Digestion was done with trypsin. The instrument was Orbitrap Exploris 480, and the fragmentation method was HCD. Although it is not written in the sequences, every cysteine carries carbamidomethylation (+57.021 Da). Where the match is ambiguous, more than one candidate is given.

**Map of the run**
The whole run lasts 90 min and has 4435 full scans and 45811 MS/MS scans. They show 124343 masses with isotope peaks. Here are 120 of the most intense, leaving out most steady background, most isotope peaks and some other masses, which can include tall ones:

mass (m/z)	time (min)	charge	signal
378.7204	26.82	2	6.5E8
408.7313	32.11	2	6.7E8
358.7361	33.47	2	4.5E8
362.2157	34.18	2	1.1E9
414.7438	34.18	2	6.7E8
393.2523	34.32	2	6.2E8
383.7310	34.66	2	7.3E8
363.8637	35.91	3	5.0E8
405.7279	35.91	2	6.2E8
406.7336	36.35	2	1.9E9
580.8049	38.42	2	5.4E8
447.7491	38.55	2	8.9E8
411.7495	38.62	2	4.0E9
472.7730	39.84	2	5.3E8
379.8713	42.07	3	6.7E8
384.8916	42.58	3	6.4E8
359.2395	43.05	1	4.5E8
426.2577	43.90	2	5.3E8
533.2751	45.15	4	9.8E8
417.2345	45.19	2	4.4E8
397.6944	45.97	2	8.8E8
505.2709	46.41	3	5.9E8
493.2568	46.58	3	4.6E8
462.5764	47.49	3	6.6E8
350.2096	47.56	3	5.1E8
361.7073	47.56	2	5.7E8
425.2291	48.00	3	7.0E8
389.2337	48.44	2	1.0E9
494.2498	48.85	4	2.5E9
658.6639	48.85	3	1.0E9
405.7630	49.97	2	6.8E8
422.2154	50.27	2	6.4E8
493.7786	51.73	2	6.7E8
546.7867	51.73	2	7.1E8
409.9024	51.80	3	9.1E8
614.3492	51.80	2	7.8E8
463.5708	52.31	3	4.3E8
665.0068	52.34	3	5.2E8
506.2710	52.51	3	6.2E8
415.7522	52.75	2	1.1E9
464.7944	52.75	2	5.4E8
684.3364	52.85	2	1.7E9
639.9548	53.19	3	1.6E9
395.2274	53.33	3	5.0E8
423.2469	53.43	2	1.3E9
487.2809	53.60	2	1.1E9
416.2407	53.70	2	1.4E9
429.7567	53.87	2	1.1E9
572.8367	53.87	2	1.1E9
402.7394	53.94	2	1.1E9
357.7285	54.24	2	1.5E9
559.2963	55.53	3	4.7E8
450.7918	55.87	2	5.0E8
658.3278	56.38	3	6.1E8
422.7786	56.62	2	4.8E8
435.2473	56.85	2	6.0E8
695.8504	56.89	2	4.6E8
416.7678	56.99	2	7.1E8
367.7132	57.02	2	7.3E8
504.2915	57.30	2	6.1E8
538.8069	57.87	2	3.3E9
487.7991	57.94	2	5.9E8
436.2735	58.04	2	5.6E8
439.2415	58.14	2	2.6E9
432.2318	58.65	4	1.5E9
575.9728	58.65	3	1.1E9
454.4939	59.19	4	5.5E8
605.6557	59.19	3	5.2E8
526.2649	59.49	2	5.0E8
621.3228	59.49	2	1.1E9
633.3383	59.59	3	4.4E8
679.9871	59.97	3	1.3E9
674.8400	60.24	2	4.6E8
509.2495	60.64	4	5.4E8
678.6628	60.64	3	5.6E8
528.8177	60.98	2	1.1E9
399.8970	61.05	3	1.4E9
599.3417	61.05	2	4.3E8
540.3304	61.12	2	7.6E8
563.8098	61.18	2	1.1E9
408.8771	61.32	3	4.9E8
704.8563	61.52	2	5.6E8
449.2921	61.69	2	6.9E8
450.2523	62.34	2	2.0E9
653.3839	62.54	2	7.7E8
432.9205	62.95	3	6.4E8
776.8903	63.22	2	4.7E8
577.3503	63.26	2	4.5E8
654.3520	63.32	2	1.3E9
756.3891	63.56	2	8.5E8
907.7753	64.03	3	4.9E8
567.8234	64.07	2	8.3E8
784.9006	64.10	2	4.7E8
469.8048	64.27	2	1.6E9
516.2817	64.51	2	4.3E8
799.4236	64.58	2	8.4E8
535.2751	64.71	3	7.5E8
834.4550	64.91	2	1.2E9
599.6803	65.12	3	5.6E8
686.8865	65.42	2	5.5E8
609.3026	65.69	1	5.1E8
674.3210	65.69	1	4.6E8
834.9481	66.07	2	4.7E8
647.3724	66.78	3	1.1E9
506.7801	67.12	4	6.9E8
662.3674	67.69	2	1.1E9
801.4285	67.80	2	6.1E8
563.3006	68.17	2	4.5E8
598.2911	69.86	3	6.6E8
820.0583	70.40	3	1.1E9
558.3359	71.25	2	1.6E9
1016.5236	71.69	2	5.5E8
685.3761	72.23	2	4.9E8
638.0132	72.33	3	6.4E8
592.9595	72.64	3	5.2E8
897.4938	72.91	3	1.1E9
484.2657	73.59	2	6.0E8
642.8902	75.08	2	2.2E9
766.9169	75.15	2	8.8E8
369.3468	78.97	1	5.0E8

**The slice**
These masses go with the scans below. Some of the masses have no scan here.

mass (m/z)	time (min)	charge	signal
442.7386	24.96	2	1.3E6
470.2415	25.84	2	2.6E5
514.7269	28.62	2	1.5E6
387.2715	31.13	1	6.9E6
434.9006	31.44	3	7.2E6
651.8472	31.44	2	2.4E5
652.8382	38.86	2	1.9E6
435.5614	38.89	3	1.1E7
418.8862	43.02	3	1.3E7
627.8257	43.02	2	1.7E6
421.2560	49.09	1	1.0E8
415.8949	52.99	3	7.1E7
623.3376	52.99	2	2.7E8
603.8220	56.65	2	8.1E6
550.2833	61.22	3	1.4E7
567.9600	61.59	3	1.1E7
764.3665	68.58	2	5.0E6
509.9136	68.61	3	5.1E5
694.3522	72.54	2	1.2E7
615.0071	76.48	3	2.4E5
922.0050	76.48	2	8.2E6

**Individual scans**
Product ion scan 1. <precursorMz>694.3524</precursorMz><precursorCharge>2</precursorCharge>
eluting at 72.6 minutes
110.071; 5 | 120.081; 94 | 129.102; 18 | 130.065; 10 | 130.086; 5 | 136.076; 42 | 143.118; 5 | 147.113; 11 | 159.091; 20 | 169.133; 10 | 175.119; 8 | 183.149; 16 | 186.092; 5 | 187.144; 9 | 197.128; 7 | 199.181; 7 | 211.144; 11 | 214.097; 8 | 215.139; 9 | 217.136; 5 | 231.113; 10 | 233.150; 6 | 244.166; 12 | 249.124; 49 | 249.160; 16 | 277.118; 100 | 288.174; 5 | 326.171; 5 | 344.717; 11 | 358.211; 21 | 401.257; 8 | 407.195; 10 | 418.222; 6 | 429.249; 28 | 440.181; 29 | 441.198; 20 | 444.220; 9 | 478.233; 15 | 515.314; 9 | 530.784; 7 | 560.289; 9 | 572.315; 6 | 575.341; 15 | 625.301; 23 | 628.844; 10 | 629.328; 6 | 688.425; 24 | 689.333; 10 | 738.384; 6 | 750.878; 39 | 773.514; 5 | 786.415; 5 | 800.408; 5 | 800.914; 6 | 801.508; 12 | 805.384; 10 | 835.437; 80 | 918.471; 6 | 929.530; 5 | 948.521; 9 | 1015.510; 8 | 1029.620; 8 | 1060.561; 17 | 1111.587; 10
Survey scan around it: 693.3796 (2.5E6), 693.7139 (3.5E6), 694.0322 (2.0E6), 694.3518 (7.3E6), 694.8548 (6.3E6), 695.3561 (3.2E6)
Identified fragments:
147.11 → y1 +K
407.20 → y3 +ME
478.23 → y4 +A
625.30 → y5 +F
738.38 → y6 +I
835.44 → y7 +P
418.22 → y7++
948.52 → y8 +I
1111.59 → y9 +Y
277.12 → b2 +FE
440.18 → b3 +Y
129.10 → y1-H2O
130.09 → y1-NH3
249.12 → a2
183.15 → int(IP-CO)
211.14 → int(IP)
358.21 → int(PIF)
429.25 → int(PIFA)
560.29 → int(PIFAM)
689.33 → int(PIFAME)
120.08 → F immonium
136.08 → Y immonium
Sequences that fit:
#1 FEYIPIFAMEK [99%]

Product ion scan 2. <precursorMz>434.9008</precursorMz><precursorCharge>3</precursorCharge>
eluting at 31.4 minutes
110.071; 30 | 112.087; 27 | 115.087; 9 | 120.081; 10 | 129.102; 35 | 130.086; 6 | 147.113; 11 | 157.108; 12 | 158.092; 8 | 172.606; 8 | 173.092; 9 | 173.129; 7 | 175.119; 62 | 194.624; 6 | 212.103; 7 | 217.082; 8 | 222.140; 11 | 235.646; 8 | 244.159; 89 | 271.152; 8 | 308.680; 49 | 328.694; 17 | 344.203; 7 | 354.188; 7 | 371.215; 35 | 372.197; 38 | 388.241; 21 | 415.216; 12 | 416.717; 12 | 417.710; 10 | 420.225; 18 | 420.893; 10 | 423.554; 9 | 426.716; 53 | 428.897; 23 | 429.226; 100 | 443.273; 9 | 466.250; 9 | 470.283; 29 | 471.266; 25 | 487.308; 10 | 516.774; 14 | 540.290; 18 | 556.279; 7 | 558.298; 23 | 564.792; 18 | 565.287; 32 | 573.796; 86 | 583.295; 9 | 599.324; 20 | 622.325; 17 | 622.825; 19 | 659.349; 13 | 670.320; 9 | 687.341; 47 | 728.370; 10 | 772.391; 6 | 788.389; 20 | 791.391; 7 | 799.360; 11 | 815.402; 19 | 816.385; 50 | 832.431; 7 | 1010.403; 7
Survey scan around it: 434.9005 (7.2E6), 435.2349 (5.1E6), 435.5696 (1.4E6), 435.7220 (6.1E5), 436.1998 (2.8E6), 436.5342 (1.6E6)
Identified fragments:
175.12 → y1 +R
388.24 → y3 +GR
194.62 → y3++
487.31 → y4 +V
244.16 → y4++
308.68 → y5++ +E
832.43 → y7 +SE
416.72 → y7++
466.25 → y8++ +V
516.77 → y9++ +T
573.80 → y10++ +N
271.15 → b2 +RN
372.20 → b3 +T
471.27 → b4 +V
558.30 → b5 +S
687.34 → b6 +E
816.39 → b7 +E
564.79 → b10++ +VGR
157.11 → y1-H2O
158.09 → y1-NH3
371.22 → y3-NH3
470.28 → y4-NH3
235.65 → y4-NH3++
599.32 → y5-NH3
728.37 → y6-NH3
815.40 → y7-NH3
565.29 → y10-NH3++
354.19 → b3-H2O
540.29 → b5-H2O
670.32 → b6-NH3
799.36 → b7-NH3
556.28 → b10-NH3++
344.20 → a3
443.27 → a4
659.35 → a6
788.39 → a7
428.90 → p-H2O+++
429.23 → p-NH3+++
217.08 → int(SE)
112.09 → R-NH3 immonium
Sequences that fit:
#1 RNTVSEEVGRR [99%]

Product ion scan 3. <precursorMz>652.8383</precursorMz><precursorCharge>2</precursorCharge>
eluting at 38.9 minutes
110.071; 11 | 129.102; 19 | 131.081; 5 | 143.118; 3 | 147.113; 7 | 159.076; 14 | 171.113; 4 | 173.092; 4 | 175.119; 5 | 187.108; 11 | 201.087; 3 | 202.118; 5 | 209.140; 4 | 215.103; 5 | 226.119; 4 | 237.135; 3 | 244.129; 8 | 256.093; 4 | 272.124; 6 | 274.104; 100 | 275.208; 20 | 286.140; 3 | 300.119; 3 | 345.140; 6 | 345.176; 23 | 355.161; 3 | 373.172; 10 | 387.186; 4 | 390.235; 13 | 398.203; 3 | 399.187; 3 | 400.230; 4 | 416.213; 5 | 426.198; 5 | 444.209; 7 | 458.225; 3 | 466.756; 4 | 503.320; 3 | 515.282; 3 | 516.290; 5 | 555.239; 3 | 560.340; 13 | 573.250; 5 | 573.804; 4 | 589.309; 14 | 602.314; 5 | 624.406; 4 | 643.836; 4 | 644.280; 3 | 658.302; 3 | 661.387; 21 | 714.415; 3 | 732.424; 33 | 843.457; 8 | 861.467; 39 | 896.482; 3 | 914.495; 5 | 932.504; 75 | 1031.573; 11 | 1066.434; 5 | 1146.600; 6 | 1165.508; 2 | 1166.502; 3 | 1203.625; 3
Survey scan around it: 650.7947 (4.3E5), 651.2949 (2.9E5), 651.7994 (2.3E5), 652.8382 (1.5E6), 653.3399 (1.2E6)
Identified fragments:
147.11 → y1 +K
275.21 → y2 +K
390.24 → y3 +D
503.32 → y4 +I
560.34 → y5 +G
661.39 → y6 +T
732.42 → y7 +A
861.47 → y8 +E
932.50 → y9 +A
466.76 → y9++
1031.57 → y10 +V
516.29 → y10++
1146.60 → y11 +D
573.80 → y11++
1203.63 → y12 +G
602.31 → y12++
159.08 → b2 +TG
274.10 → b3 +D
373.17 → b4 +V
444.21 → b5 +A
573.25 → b6 +E
129.10 → y1-H2O
714.42 → y7-H2O
843.46 → y8-H2O
914.50 → y9-H2O
256.09 → b3-H2O
355.16 → b4-H2O
426.20 → b5-H2O
555.24 → b6-H2O
131.08 → a2
345.18 → a4
416.21 → a5
643.84 → p-H2O++
143.12 → int(VA-CO)
171.11 → int(VA)
173.09 → int(AT)
187.11 → int(DV-CO)
201.09 → int(AE)
215.10 → int(DV)
244.13 → int(DK)
272.12 → int(GDV)
286.14 → int(DVA)
387.19 → int(TGID)
Sequences that fit:
#1 TGDVAEATGIDKK [99%]

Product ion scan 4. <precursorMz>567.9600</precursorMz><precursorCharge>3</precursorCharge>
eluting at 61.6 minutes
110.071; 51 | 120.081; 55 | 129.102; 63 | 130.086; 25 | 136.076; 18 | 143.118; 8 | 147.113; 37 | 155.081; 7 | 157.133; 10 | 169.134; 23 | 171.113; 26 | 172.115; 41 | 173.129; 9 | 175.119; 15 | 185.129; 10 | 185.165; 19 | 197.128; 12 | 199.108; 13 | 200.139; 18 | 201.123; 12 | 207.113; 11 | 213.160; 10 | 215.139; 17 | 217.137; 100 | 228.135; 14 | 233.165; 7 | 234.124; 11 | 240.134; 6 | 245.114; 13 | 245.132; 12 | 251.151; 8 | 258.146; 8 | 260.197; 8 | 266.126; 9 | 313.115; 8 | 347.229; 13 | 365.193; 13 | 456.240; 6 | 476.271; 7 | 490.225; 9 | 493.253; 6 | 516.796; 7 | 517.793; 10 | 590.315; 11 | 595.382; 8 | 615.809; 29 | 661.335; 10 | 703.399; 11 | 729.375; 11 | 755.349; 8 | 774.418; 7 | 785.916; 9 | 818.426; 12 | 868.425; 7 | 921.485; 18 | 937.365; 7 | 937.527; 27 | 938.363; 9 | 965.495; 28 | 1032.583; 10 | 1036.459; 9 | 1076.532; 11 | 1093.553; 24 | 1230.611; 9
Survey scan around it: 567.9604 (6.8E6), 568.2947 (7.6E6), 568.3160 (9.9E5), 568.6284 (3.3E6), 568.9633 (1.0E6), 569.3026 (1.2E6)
Identified fragments:
147.11 → y1 +K
260.20 → y2 +I
347.23 → y3 +S
476.27 → y4 +E
590.32 → y5 +N
703.40 → y6 +L
818.43 → y7 +D
965.50 → y8 +F
1093.55 → y9 +Q
1230.61 → y10 +H
615.81 → y10++
729.38 → y12++ +NL
785.92 → y13++ +I
245.13 → b2 +MI
129.10 → y1-H2O
130.09 → y1-NH3
1076.53 → y9-NH3
217.14 → a2
173.13 → int(SI-CO)
200.14 → int(IN-CO)
201.12 → int(SI)
228.14 → int(IN)
251.15 → int(LH)
266.13 → int(HQ)
365.19 → int(NLH)
493.25 → int(NLHQ)
110.07 → H immonium
120.08 → F immonium
Sequences that fit:
#1 MINLHQFDLNESIK [99%]

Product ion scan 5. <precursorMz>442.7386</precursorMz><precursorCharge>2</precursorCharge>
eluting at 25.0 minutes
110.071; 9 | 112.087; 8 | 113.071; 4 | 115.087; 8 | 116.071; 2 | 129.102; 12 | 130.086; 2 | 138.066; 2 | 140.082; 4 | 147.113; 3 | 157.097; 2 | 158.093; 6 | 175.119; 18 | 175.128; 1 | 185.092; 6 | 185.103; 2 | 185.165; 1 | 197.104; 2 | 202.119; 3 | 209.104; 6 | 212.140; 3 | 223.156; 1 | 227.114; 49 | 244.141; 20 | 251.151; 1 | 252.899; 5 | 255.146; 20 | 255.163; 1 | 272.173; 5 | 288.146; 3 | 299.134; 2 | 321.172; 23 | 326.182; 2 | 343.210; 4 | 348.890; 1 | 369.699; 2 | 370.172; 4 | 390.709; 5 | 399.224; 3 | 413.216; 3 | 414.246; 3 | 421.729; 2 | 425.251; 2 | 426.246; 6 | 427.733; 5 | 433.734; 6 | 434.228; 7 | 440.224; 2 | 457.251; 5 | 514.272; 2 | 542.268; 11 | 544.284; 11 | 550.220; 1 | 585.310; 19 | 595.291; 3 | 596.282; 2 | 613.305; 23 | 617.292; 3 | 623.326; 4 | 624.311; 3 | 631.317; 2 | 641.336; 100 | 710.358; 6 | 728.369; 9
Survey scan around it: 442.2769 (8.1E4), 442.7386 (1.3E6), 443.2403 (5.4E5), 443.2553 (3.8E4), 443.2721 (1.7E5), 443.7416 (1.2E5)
Identified fragments:
175.12 → y1 +R
272.17 → y2 +P
343.21 → y3 +A
457.25 → y4 +N
544.28 → y5 +S
641.34 → y6 +P
321.17 → y6++
399.22 → y7++ +R
244.14 → b2 +SR
542.27 → b5 +PSN
613.31 → b6 +A
710.36 → b7 +P
158.09 → y1-NH3
255.15 → y2-NH3
326.18 → y3-NH3
440.22 → y4-NH3
623.33 → y6-H2O
624.31 → y6-NH3
390.71 → y7-NH3++
227.11 → b2-NH3
595.29 → b6-H2O
596.28 → b6-NH3
514.27 → a5
585.31 → a6
433.73 → p-H2O++
434.23 → p-NH3++
157.10 → int(PS-CO)
185.09 → int(PS)
299.13 → int(PSN)
370.17 → int(PSNA)
112.09 → R-NH3 immonium
Sequences that fit:
#1 SRPSNAPR [99%]

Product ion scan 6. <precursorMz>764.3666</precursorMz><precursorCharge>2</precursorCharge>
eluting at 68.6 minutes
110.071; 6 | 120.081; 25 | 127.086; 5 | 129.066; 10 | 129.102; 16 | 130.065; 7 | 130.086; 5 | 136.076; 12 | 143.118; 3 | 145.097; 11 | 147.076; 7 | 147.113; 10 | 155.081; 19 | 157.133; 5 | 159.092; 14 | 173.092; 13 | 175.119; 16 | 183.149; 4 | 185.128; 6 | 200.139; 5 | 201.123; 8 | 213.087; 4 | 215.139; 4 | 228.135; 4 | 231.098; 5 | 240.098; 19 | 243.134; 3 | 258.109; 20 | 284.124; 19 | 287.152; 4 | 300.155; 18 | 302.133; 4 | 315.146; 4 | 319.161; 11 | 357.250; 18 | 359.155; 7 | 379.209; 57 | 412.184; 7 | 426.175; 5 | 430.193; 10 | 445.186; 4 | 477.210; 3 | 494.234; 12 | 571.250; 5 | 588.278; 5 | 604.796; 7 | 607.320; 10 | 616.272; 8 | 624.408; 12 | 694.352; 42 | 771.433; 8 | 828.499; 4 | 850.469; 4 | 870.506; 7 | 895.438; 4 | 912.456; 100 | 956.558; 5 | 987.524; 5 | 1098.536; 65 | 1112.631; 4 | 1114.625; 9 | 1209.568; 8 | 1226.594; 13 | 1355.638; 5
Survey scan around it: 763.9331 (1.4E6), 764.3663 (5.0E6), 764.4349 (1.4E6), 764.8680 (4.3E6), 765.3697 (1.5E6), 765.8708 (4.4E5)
Identified fragments:
175.12 → y1 +R
379.21 → y3 +GF
494.23 → y4 +D
607.32 → y5 +I
694.35 → y6 +S
912.46 → y8 +FA
1098.54 → y9 +W
1226.59 → y10 +Q
1355.64 → y11 +E
173.09 → b2 +AT
302.13 → b3 +E
430.19 → b4 +Q
616.27 → b5 +W
477.21 → y4-NH3
895.44 → y8-NH3
1209.57 → y10-NH3
604.80 → y10-H2O++
155.08 → b2-H2O
284.12 → b3-H2O
412.18 → b4-H2O
145.10 → a2
588.28 → a5
201.12 → int(SI)
213.09 → int(TE-H2O)
231.10 → int(TE)
240.10 → int(EQ-H2O)
258.11 → int(EQ)
287.15 → int(QW-CO)
315.15 → int(QW)
359.16 → int(TEQ)
120.08 → F immonium
159.09 → W immonium
Sequences that fit:
#1 ATEQWFASIDGFR [99%]

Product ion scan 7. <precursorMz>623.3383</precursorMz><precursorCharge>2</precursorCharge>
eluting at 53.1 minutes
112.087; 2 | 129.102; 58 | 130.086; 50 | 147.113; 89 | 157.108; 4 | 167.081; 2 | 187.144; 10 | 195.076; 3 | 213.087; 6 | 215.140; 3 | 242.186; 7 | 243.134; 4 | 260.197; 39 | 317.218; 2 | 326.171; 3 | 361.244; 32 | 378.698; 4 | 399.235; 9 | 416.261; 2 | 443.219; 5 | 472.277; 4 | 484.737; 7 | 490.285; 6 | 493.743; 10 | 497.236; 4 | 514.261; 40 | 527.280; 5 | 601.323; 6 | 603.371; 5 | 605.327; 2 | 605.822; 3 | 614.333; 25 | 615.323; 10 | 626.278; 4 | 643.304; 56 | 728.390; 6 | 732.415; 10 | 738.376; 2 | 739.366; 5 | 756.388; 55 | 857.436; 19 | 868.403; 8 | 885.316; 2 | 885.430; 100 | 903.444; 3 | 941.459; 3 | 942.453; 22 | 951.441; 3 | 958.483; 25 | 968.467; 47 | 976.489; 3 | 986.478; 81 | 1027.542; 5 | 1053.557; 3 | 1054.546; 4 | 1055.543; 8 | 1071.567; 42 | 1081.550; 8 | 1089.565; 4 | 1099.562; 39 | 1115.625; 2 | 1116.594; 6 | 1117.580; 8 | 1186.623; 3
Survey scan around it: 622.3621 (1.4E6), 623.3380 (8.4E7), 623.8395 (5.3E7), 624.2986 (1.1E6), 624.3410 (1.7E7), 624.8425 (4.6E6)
Identified fragments:
147.11 → y1 +K
260.20 → y2 +L
361.24 → y3 +T
490.29 → y4 +E
603.37 → y5 +L
732.42 → y6 +E
976.49 → y8 +ED
1089.57 → y9 +L
399.24 → b3 +RLE
514.26 → b4 +D
643.30 → b5 +E
756.39 → b6 +L
378.70 → b6++
885.43 → b7 +E
443.22 → b7++
986.48 → b8 +T
493.74 → b8++
1099.56 → b9 +L
129.10 → y1-H2O
130.09 → y1-NH3
242.19 → y2-H2O
472.28 → y4-H2O
497.24 → b4-NH3
626.28 → b5-NH3
738.38 → b6-H2O
739.37 → b6-NH3
868.40 → b7-NH3
968.47 → b8-H2O
484.74 → b8-H2O++
1081.55 → b9-H2O
728.39 → a6
857.44 → a7
958.48 → a8
1071.57 → a9
614.33 → p-H2O++
187.14 → int(TL-CO)
215.14 → int(TL)
243.13 → int(LE)
112.09 → R-NH3 immonium
Sequences that fit:
#1 RLEDELETLK [99%]

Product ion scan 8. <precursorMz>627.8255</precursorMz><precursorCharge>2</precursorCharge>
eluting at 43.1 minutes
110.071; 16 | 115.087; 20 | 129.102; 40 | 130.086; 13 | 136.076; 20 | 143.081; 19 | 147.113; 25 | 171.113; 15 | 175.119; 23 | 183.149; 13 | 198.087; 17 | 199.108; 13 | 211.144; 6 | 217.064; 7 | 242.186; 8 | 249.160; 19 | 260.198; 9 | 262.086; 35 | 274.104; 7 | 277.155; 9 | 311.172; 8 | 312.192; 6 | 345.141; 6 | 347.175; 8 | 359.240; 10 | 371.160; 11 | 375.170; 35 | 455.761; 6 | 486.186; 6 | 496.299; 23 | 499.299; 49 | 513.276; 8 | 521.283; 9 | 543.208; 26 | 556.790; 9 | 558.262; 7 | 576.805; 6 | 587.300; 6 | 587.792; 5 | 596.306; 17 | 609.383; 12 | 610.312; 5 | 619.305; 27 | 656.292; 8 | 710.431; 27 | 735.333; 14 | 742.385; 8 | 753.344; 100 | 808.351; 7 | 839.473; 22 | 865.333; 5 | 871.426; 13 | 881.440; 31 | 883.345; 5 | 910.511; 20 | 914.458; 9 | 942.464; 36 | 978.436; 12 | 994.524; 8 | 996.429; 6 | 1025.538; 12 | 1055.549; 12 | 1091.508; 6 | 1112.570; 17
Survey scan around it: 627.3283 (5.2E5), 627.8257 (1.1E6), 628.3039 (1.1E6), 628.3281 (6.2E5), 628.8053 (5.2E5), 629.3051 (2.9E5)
Identified fragments:
175.12 → y1 +R
359.24 → y3 +AL
496.30 → y4 +H
609.38 → y5 +I
710.43 → y6 +T
839.47 → y7 +E
910.51 → y8 +A
455.76 → y8++
1025.54 → y9 +D
513.28 → y9++
1112.57 → y10 +S
556.79 → y10++
143.08 → b2 +AA
345.14 → b4 +SD
115.09 → a2
274.10 → int(ASD)
110.07 → H immonium
Sequences that fit:
#1 AASDAETIHALR [99%]

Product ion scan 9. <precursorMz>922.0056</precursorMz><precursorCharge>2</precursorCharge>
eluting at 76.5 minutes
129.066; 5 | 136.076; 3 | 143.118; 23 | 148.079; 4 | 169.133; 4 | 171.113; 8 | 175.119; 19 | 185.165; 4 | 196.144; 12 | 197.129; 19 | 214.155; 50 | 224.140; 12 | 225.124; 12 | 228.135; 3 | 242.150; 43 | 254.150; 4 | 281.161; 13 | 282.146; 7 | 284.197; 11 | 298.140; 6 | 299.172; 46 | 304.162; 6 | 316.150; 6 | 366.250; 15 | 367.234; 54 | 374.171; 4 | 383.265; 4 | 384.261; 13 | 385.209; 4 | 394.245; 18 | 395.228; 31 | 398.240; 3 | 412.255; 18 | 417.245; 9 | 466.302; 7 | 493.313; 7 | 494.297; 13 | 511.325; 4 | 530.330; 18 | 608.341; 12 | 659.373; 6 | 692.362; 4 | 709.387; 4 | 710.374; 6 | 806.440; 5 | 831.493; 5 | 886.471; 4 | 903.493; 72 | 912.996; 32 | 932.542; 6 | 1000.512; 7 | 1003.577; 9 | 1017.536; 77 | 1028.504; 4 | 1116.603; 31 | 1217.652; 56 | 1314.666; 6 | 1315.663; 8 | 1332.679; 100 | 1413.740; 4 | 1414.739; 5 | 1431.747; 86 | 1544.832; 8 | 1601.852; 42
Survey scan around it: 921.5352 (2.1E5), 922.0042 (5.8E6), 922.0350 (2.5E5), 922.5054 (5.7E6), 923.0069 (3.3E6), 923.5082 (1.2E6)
Identified fragments:
175.12 → y1 +R
304.16 → y2 +E
417.25 → y3 +L
530.33 → y4 +L
659.37 → y5 +E
806.44 → y6 +F
903.49 → y7 +P
1017.54 → y8 +N
1116.60 → y9 +V
1217.65 → y10 +T
1332.68 → y11 +D
1431.75 → y12 +V
1544.83 → y13 +I
1601.85 → y14 +G
242.15 → b2 +QL
299.17 → b3 +G
412.26 → b4 +I
511.33 → b5 +V
886.47 → y7-NH3
1000.51 → y8-NH3
1314.67 → y11-H2O
1315.66 → y11-NH3
1413.74 → y12-H2O
224.14 → b2-H2O
225.12 → b2-NH3
281.16 → b3-H2O
282.15 → b3-NH3
394.25 → b4-H2O
395.23 → b4-NH3
493.31 → b5-H2O
494.30 → b5-NH3
608.34 → b6-H2O
709.39 → b7-H2O
710.37 → b7-NH3
214.16 → a2
384.26 → a4
913.00 → p-H2O++
143.12 → int(LG-CO)
171.11 → int(LG)
284.20 → int(LGI)
298.14 → int(VDT-H2O)
316.15 → int(VDT)
374.17 → int(PFE)
383.27 → int(LGIV)
385.21 → int(GIVD)
1414.74 → y12-H2O M+1
Sequences that fit:
#1 QLGIVDTVNPFELLER [99%]

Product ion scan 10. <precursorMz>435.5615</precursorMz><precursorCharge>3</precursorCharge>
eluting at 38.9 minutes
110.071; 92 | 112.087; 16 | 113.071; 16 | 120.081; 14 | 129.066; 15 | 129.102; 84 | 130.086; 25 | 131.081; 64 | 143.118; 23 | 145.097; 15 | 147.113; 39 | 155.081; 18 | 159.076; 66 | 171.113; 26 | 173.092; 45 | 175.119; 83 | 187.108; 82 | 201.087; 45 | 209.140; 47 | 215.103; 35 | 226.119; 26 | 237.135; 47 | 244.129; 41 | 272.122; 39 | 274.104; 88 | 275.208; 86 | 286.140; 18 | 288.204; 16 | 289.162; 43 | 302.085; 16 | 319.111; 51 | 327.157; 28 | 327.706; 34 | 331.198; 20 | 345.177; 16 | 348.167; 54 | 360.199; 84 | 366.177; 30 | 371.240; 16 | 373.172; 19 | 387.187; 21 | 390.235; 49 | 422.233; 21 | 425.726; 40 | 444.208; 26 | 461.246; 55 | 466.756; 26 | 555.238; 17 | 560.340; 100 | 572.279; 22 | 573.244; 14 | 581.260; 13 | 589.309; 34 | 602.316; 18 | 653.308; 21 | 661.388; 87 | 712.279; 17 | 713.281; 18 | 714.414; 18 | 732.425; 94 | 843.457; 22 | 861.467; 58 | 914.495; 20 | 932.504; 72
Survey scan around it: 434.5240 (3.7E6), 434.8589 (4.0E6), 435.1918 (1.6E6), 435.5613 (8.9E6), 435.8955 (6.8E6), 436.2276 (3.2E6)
Same neutral mass as scan 3, in a different charge state and at about the same time. Shared peaks include that scan's y3, y5, y6, y7, y8, y9, y9++ and y12++.
Identified fragments:
147.11 → y1 +K
275.21 → y2 +K
390.24 → y3 +D
560.34 → y5 +GI
661.39 → y6 +T
331.20 → y6++
732.43 → y7 +A
861.47 → y8 +E
932.50 → y9 +A
466.76 → y9++
602.32 → y12++ +GDV
159.08 → b2 +TG
274.10 → b3 +D
373.17 → b4 +V
444.21 → b5 +A
129.10 → y1-H2O
130.09 → y1-NH3
187.11 → y3-NH3++
714.41 → y7-H2O
843.46 → y8-H2O
422.23 → y8-H2O++
914.50 → y9-H2O
555.24 → b6-H2O
131.08 → a2
345.18 → a4
143.12 → int(VA-CO)
145.10 → int(AT-CO)
155.08 → int(AT-H2O)
171.11 → int(VA)
173.09 → int(AT)
201.09 → int(AE)
215.10 → int(DV)
244.13 → int(DK)
272.12 → int(GDV)
286.14 → int(DVA)
387.19 → int(TGID)
Sequences that fit:
#1 TGDVAEATGIDKK [99%]

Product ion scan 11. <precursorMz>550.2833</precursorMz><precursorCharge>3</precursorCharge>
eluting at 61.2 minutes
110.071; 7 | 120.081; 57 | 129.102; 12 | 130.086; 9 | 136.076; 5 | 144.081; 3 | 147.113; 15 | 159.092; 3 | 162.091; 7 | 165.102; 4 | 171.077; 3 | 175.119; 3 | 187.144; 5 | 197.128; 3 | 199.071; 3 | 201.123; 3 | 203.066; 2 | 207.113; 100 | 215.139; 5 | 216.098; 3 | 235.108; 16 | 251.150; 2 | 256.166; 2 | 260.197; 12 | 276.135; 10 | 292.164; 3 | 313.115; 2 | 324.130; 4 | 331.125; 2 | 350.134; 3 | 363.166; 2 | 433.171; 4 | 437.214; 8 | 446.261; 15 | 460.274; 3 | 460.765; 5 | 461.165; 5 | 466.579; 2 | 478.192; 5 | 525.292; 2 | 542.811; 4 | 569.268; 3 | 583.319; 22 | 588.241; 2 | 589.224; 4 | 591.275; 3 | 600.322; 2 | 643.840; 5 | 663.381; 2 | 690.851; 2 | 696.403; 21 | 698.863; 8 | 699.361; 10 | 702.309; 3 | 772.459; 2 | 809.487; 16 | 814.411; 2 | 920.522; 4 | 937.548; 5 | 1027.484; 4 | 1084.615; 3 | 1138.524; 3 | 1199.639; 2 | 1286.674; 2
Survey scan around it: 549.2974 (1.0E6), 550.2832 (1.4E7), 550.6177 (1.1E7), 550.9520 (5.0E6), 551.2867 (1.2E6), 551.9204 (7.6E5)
Identified fragments:
147.11 → y1 +K
260.20 → y2 +I
446.26 → y4 +GE
583.32 → y5 +H
292.16 → y5++
696.40 → y6 +L
809.49 → y7 +I
937.55 → y8 +Q
1084.62 → y9 +F
542.81 → y9++
1199.64 → y10 +D
600.32 → y10++
1286.67 → y11 +S
643.84 → y11++
235.11 → b2 +SF
363.17 → b3 +Q
129.10 → y1-H2O
130.09 → y1-NH3
920.52 → y8-NH3
460.27 → y8-H2O++
460.77 → y8-NH3++
698.86 → y12-H2O++
699.36 → y12-NH3++
433.17 → b4-NH3
207.11 → a2
203.07 → int(SD)
216.10 → int(QS)
251.15 → int(LH)
276.14 → int(FQ)
313.12 → int(QSD-H2O)
324.13 → int(HGE)
331.13 → int(QSD)
350.13 → int(SDF)
437.21 → int(LHGE)
478.19 → int(FQSD)
110.07 → H immonium
120.08 → F immonium
Sequences that fit:
#1 SFQSDFQILHGEIK [99%]

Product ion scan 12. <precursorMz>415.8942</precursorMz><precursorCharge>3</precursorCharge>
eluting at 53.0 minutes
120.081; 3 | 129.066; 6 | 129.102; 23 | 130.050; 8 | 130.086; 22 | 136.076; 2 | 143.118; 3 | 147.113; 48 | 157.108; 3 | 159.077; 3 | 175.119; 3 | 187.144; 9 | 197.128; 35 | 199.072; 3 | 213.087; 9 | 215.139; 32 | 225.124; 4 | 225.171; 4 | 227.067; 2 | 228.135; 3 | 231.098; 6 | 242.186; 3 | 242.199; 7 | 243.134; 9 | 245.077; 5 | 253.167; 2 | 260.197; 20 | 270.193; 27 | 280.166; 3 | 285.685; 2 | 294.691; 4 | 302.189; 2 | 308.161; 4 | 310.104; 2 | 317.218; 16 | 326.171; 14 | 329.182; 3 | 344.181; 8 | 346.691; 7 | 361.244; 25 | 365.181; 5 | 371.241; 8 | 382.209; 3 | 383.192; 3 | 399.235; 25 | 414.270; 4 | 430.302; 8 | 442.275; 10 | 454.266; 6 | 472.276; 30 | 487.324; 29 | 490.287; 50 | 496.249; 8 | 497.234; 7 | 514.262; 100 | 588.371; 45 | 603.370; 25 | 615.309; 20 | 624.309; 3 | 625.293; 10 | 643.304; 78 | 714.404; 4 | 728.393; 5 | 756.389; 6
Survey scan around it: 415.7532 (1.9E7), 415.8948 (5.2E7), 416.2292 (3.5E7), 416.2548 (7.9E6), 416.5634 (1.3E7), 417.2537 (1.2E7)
The same neutral mass as scan 7, in a different charge state and at about the same time. The peaks in common include that scan's b4, b5, b6, y1, y2, y3, y4 and y5.
Identified fragments:
147.11 → y1 +K
260.20 → y2 +L
361.24 → y3 +T
490.29 → y4 +E
603.37 → y5 +L
302.19 → y5++
270.19 → b2 +RL
399.24 → b3 +E
514.26 → b4 +D
643.30 → b5 +E
756.39 → b6 +L
129.10 → y1-H2O
130.09 → y1-NH3
242.19 → y2-H2O
472.28 → y4-H2O
714.40 → y6-H2O
253.17 → b2-NH3
382.21 → b3-NH3
496.25 → b4-H2O
497.23 → b4-NH3
625.29 → b5-H2O
242.20 → a2
371.24 → a3
615.31 → a5
728.39 → a6
187.14 → int(TL-CO)
197.13 → int(TL-H2O)
213.09 → int(ET-H2O)
215.14 → int(TL)
225.12 → int(LE-H2O)
227.07 → int(ED-H2O)
231.10 → int(ET)
243.13 → int(LE)
245.08 → int(ED)
326.17 → int(LET-H2O)
344.18 → int(LET)
Sequences that fit:
#1 RLEDELETLK [99%]

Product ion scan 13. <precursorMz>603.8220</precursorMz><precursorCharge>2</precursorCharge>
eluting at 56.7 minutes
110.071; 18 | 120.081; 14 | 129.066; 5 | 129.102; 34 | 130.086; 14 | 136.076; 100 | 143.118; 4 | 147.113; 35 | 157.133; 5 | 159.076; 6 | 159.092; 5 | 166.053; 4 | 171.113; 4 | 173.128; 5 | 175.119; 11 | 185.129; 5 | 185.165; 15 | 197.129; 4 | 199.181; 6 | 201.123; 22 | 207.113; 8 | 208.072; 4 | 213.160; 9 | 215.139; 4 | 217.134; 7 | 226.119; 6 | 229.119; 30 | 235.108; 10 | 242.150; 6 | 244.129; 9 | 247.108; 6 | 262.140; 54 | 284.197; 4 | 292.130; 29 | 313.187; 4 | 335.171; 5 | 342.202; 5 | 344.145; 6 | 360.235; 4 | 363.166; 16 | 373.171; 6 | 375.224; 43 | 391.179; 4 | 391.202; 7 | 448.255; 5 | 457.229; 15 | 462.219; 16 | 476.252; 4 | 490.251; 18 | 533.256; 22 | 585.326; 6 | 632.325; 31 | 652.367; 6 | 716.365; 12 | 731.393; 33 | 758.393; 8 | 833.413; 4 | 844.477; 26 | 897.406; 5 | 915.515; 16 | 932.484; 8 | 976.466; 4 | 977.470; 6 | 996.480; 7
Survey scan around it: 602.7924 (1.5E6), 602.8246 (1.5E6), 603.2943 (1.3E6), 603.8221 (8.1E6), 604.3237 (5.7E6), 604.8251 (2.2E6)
Identified fragments:
147.11 → y1 +K
262.14 → y2 +D
391.18 → y3 +E
462.22 → y4 +A
533.26 → y5 +A
632.33 → y6 +V
731.39 → y7 +V
844.48 → y8 +L
915.52 → y9 +A
129.07 → b2 +GA
292.13 → b3 +Y
363.17 → b4 +A
476.25 → b5 +L
129.10 → y1-H2O
130.09 → y1-NH3
244.13 → y2-H2O
373.17 → y3-H2O
335.17 → a4
448.26 → a5
143.12 → int(VA-CO)
157.13 → int(AL-CO)
171.11 → int(VA)
185.13 → int(AL)
185.17 → int(LV-CO)
207.11 → int(AY-CO)
213.16 → int(LV)
235.11 → int(AY)
242.15 → int(VAA)
284.20 → int(ALV)
136.08 → Y immonium
Sequences that fit:
#1 GAYALVVAAEDK [99%]

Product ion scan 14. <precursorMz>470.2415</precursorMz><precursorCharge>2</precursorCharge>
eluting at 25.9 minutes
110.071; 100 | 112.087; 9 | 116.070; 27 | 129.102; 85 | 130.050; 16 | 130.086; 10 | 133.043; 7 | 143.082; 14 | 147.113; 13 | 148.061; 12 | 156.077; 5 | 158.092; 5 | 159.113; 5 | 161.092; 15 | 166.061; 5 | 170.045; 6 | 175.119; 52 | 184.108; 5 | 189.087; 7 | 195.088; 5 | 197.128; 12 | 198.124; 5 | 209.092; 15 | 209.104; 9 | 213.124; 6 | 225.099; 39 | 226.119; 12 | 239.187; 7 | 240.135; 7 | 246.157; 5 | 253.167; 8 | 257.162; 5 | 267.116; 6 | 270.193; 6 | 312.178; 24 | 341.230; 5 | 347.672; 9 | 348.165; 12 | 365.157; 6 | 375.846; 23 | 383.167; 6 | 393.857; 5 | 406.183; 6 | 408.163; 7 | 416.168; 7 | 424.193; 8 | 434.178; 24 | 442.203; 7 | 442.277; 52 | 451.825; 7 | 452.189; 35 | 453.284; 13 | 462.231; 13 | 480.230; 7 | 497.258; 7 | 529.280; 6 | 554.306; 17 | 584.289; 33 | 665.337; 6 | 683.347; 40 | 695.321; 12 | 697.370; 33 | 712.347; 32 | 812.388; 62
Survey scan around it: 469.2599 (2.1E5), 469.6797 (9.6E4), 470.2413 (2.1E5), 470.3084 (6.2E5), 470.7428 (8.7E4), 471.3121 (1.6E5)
Identified fragments:
175.12 → y1 +R
246.16 → y2 +A
497.26 → y4 +NH
584.29 → y5 +S
712.35 → y6 +Q
158.09 → y1-NH3
480.23 → y4-NH3
695.32 → y6-NH3
348.17 → y6-NH3++
110.07 → H immonium
112.09 → R-NH3 immonium
Sequences that fit:
#1 GGIQSNHAR [99%]

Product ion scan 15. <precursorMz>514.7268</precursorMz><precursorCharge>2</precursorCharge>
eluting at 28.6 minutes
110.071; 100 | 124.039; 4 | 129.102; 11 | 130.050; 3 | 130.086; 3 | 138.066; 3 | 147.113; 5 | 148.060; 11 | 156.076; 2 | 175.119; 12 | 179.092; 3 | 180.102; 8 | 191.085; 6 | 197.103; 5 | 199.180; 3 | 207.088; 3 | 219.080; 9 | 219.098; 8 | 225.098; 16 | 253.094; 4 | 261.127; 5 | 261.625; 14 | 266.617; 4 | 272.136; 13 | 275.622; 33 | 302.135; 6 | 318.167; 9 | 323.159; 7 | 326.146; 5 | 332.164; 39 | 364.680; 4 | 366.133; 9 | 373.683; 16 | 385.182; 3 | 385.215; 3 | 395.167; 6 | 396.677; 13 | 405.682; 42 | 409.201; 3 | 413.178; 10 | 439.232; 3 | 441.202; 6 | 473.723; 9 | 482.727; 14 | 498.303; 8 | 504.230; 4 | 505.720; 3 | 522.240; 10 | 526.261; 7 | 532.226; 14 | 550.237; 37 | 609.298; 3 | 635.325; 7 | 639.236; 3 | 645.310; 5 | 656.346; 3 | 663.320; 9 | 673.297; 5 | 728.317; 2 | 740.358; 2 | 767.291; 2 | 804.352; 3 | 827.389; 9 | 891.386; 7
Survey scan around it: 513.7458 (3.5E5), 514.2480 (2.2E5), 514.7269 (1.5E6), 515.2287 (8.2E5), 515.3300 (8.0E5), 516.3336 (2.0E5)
Identified fragments:
148.06 → y1 +E
219.10 → y2 +A
366.13 → y3 +M(ox)
804.35 → y7
891.39 → y8 +S
225.10 → b2 +HS
326.15 → b3 +T
413.18 → b4 +S
550.24 → b5 +H
275.62 → b5++
663.32 → b6 +L
332.16 → b6++
405.68 → b7++ +M(ox)
441.20 → b8++ +A
130.05 → y1-H2O
302.14 → y3-CH4SO
740.36 → y7-CH4SO
827.39 → y8-CH4SO
207.09 → b2-H2O
395.17 → b4-H2O
532.23 → b5-H2O
266.62 → b5-H2O++
645.31 → b6-H2O
323.16 → b6-H2O++
396.68 → b7-H2O++
197.10 → a2
385.18 → a4
522.24 → a5
635.33 → a6
482.73 → p-CH4SO++
505.72 → p-H2O++
191.09 → int(M(ox)A-CO)
219.08 → int(M(ox)A)
261.13 → int(LM(ox))
439.23 → int(TSHL)
110.07 → H immonium
Sequences that fit:
#1 HSTSHLM(ox)AE [99%]

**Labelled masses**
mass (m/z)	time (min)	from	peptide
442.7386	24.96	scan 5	SRPSNAPR
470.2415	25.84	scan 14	GGIQSNHAR
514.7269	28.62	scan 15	HSTSHLM(ox)AE
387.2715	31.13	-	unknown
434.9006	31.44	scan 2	RNTVSEEVGRR
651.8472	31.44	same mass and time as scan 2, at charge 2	RNTVSEEVGRR
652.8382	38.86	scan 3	TGDVAEATGIDKK
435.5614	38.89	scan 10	TGDVAEATGIDKK
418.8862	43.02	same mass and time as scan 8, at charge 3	AASDAETIHALR
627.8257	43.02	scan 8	AASDAETIHALR
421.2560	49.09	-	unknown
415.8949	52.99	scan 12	RLEDELETLK
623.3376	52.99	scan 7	RLEDELETLK
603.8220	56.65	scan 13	GAYALVVAAEDK
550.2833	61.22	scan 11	SFQSDFQILHGEIK
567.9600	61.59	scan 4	MINLHQFDLNESIK
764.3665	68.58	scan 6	ATEQWFASIDGFR
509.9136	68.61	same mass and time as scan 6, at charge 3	ATEQWFASIDGFR
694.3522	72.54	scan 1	FEYIPIFAMEK
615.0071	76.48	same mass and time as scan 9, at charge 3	QLGIVDTVNPFELLER
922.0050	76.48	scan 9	QLGIVDTVNPFELLER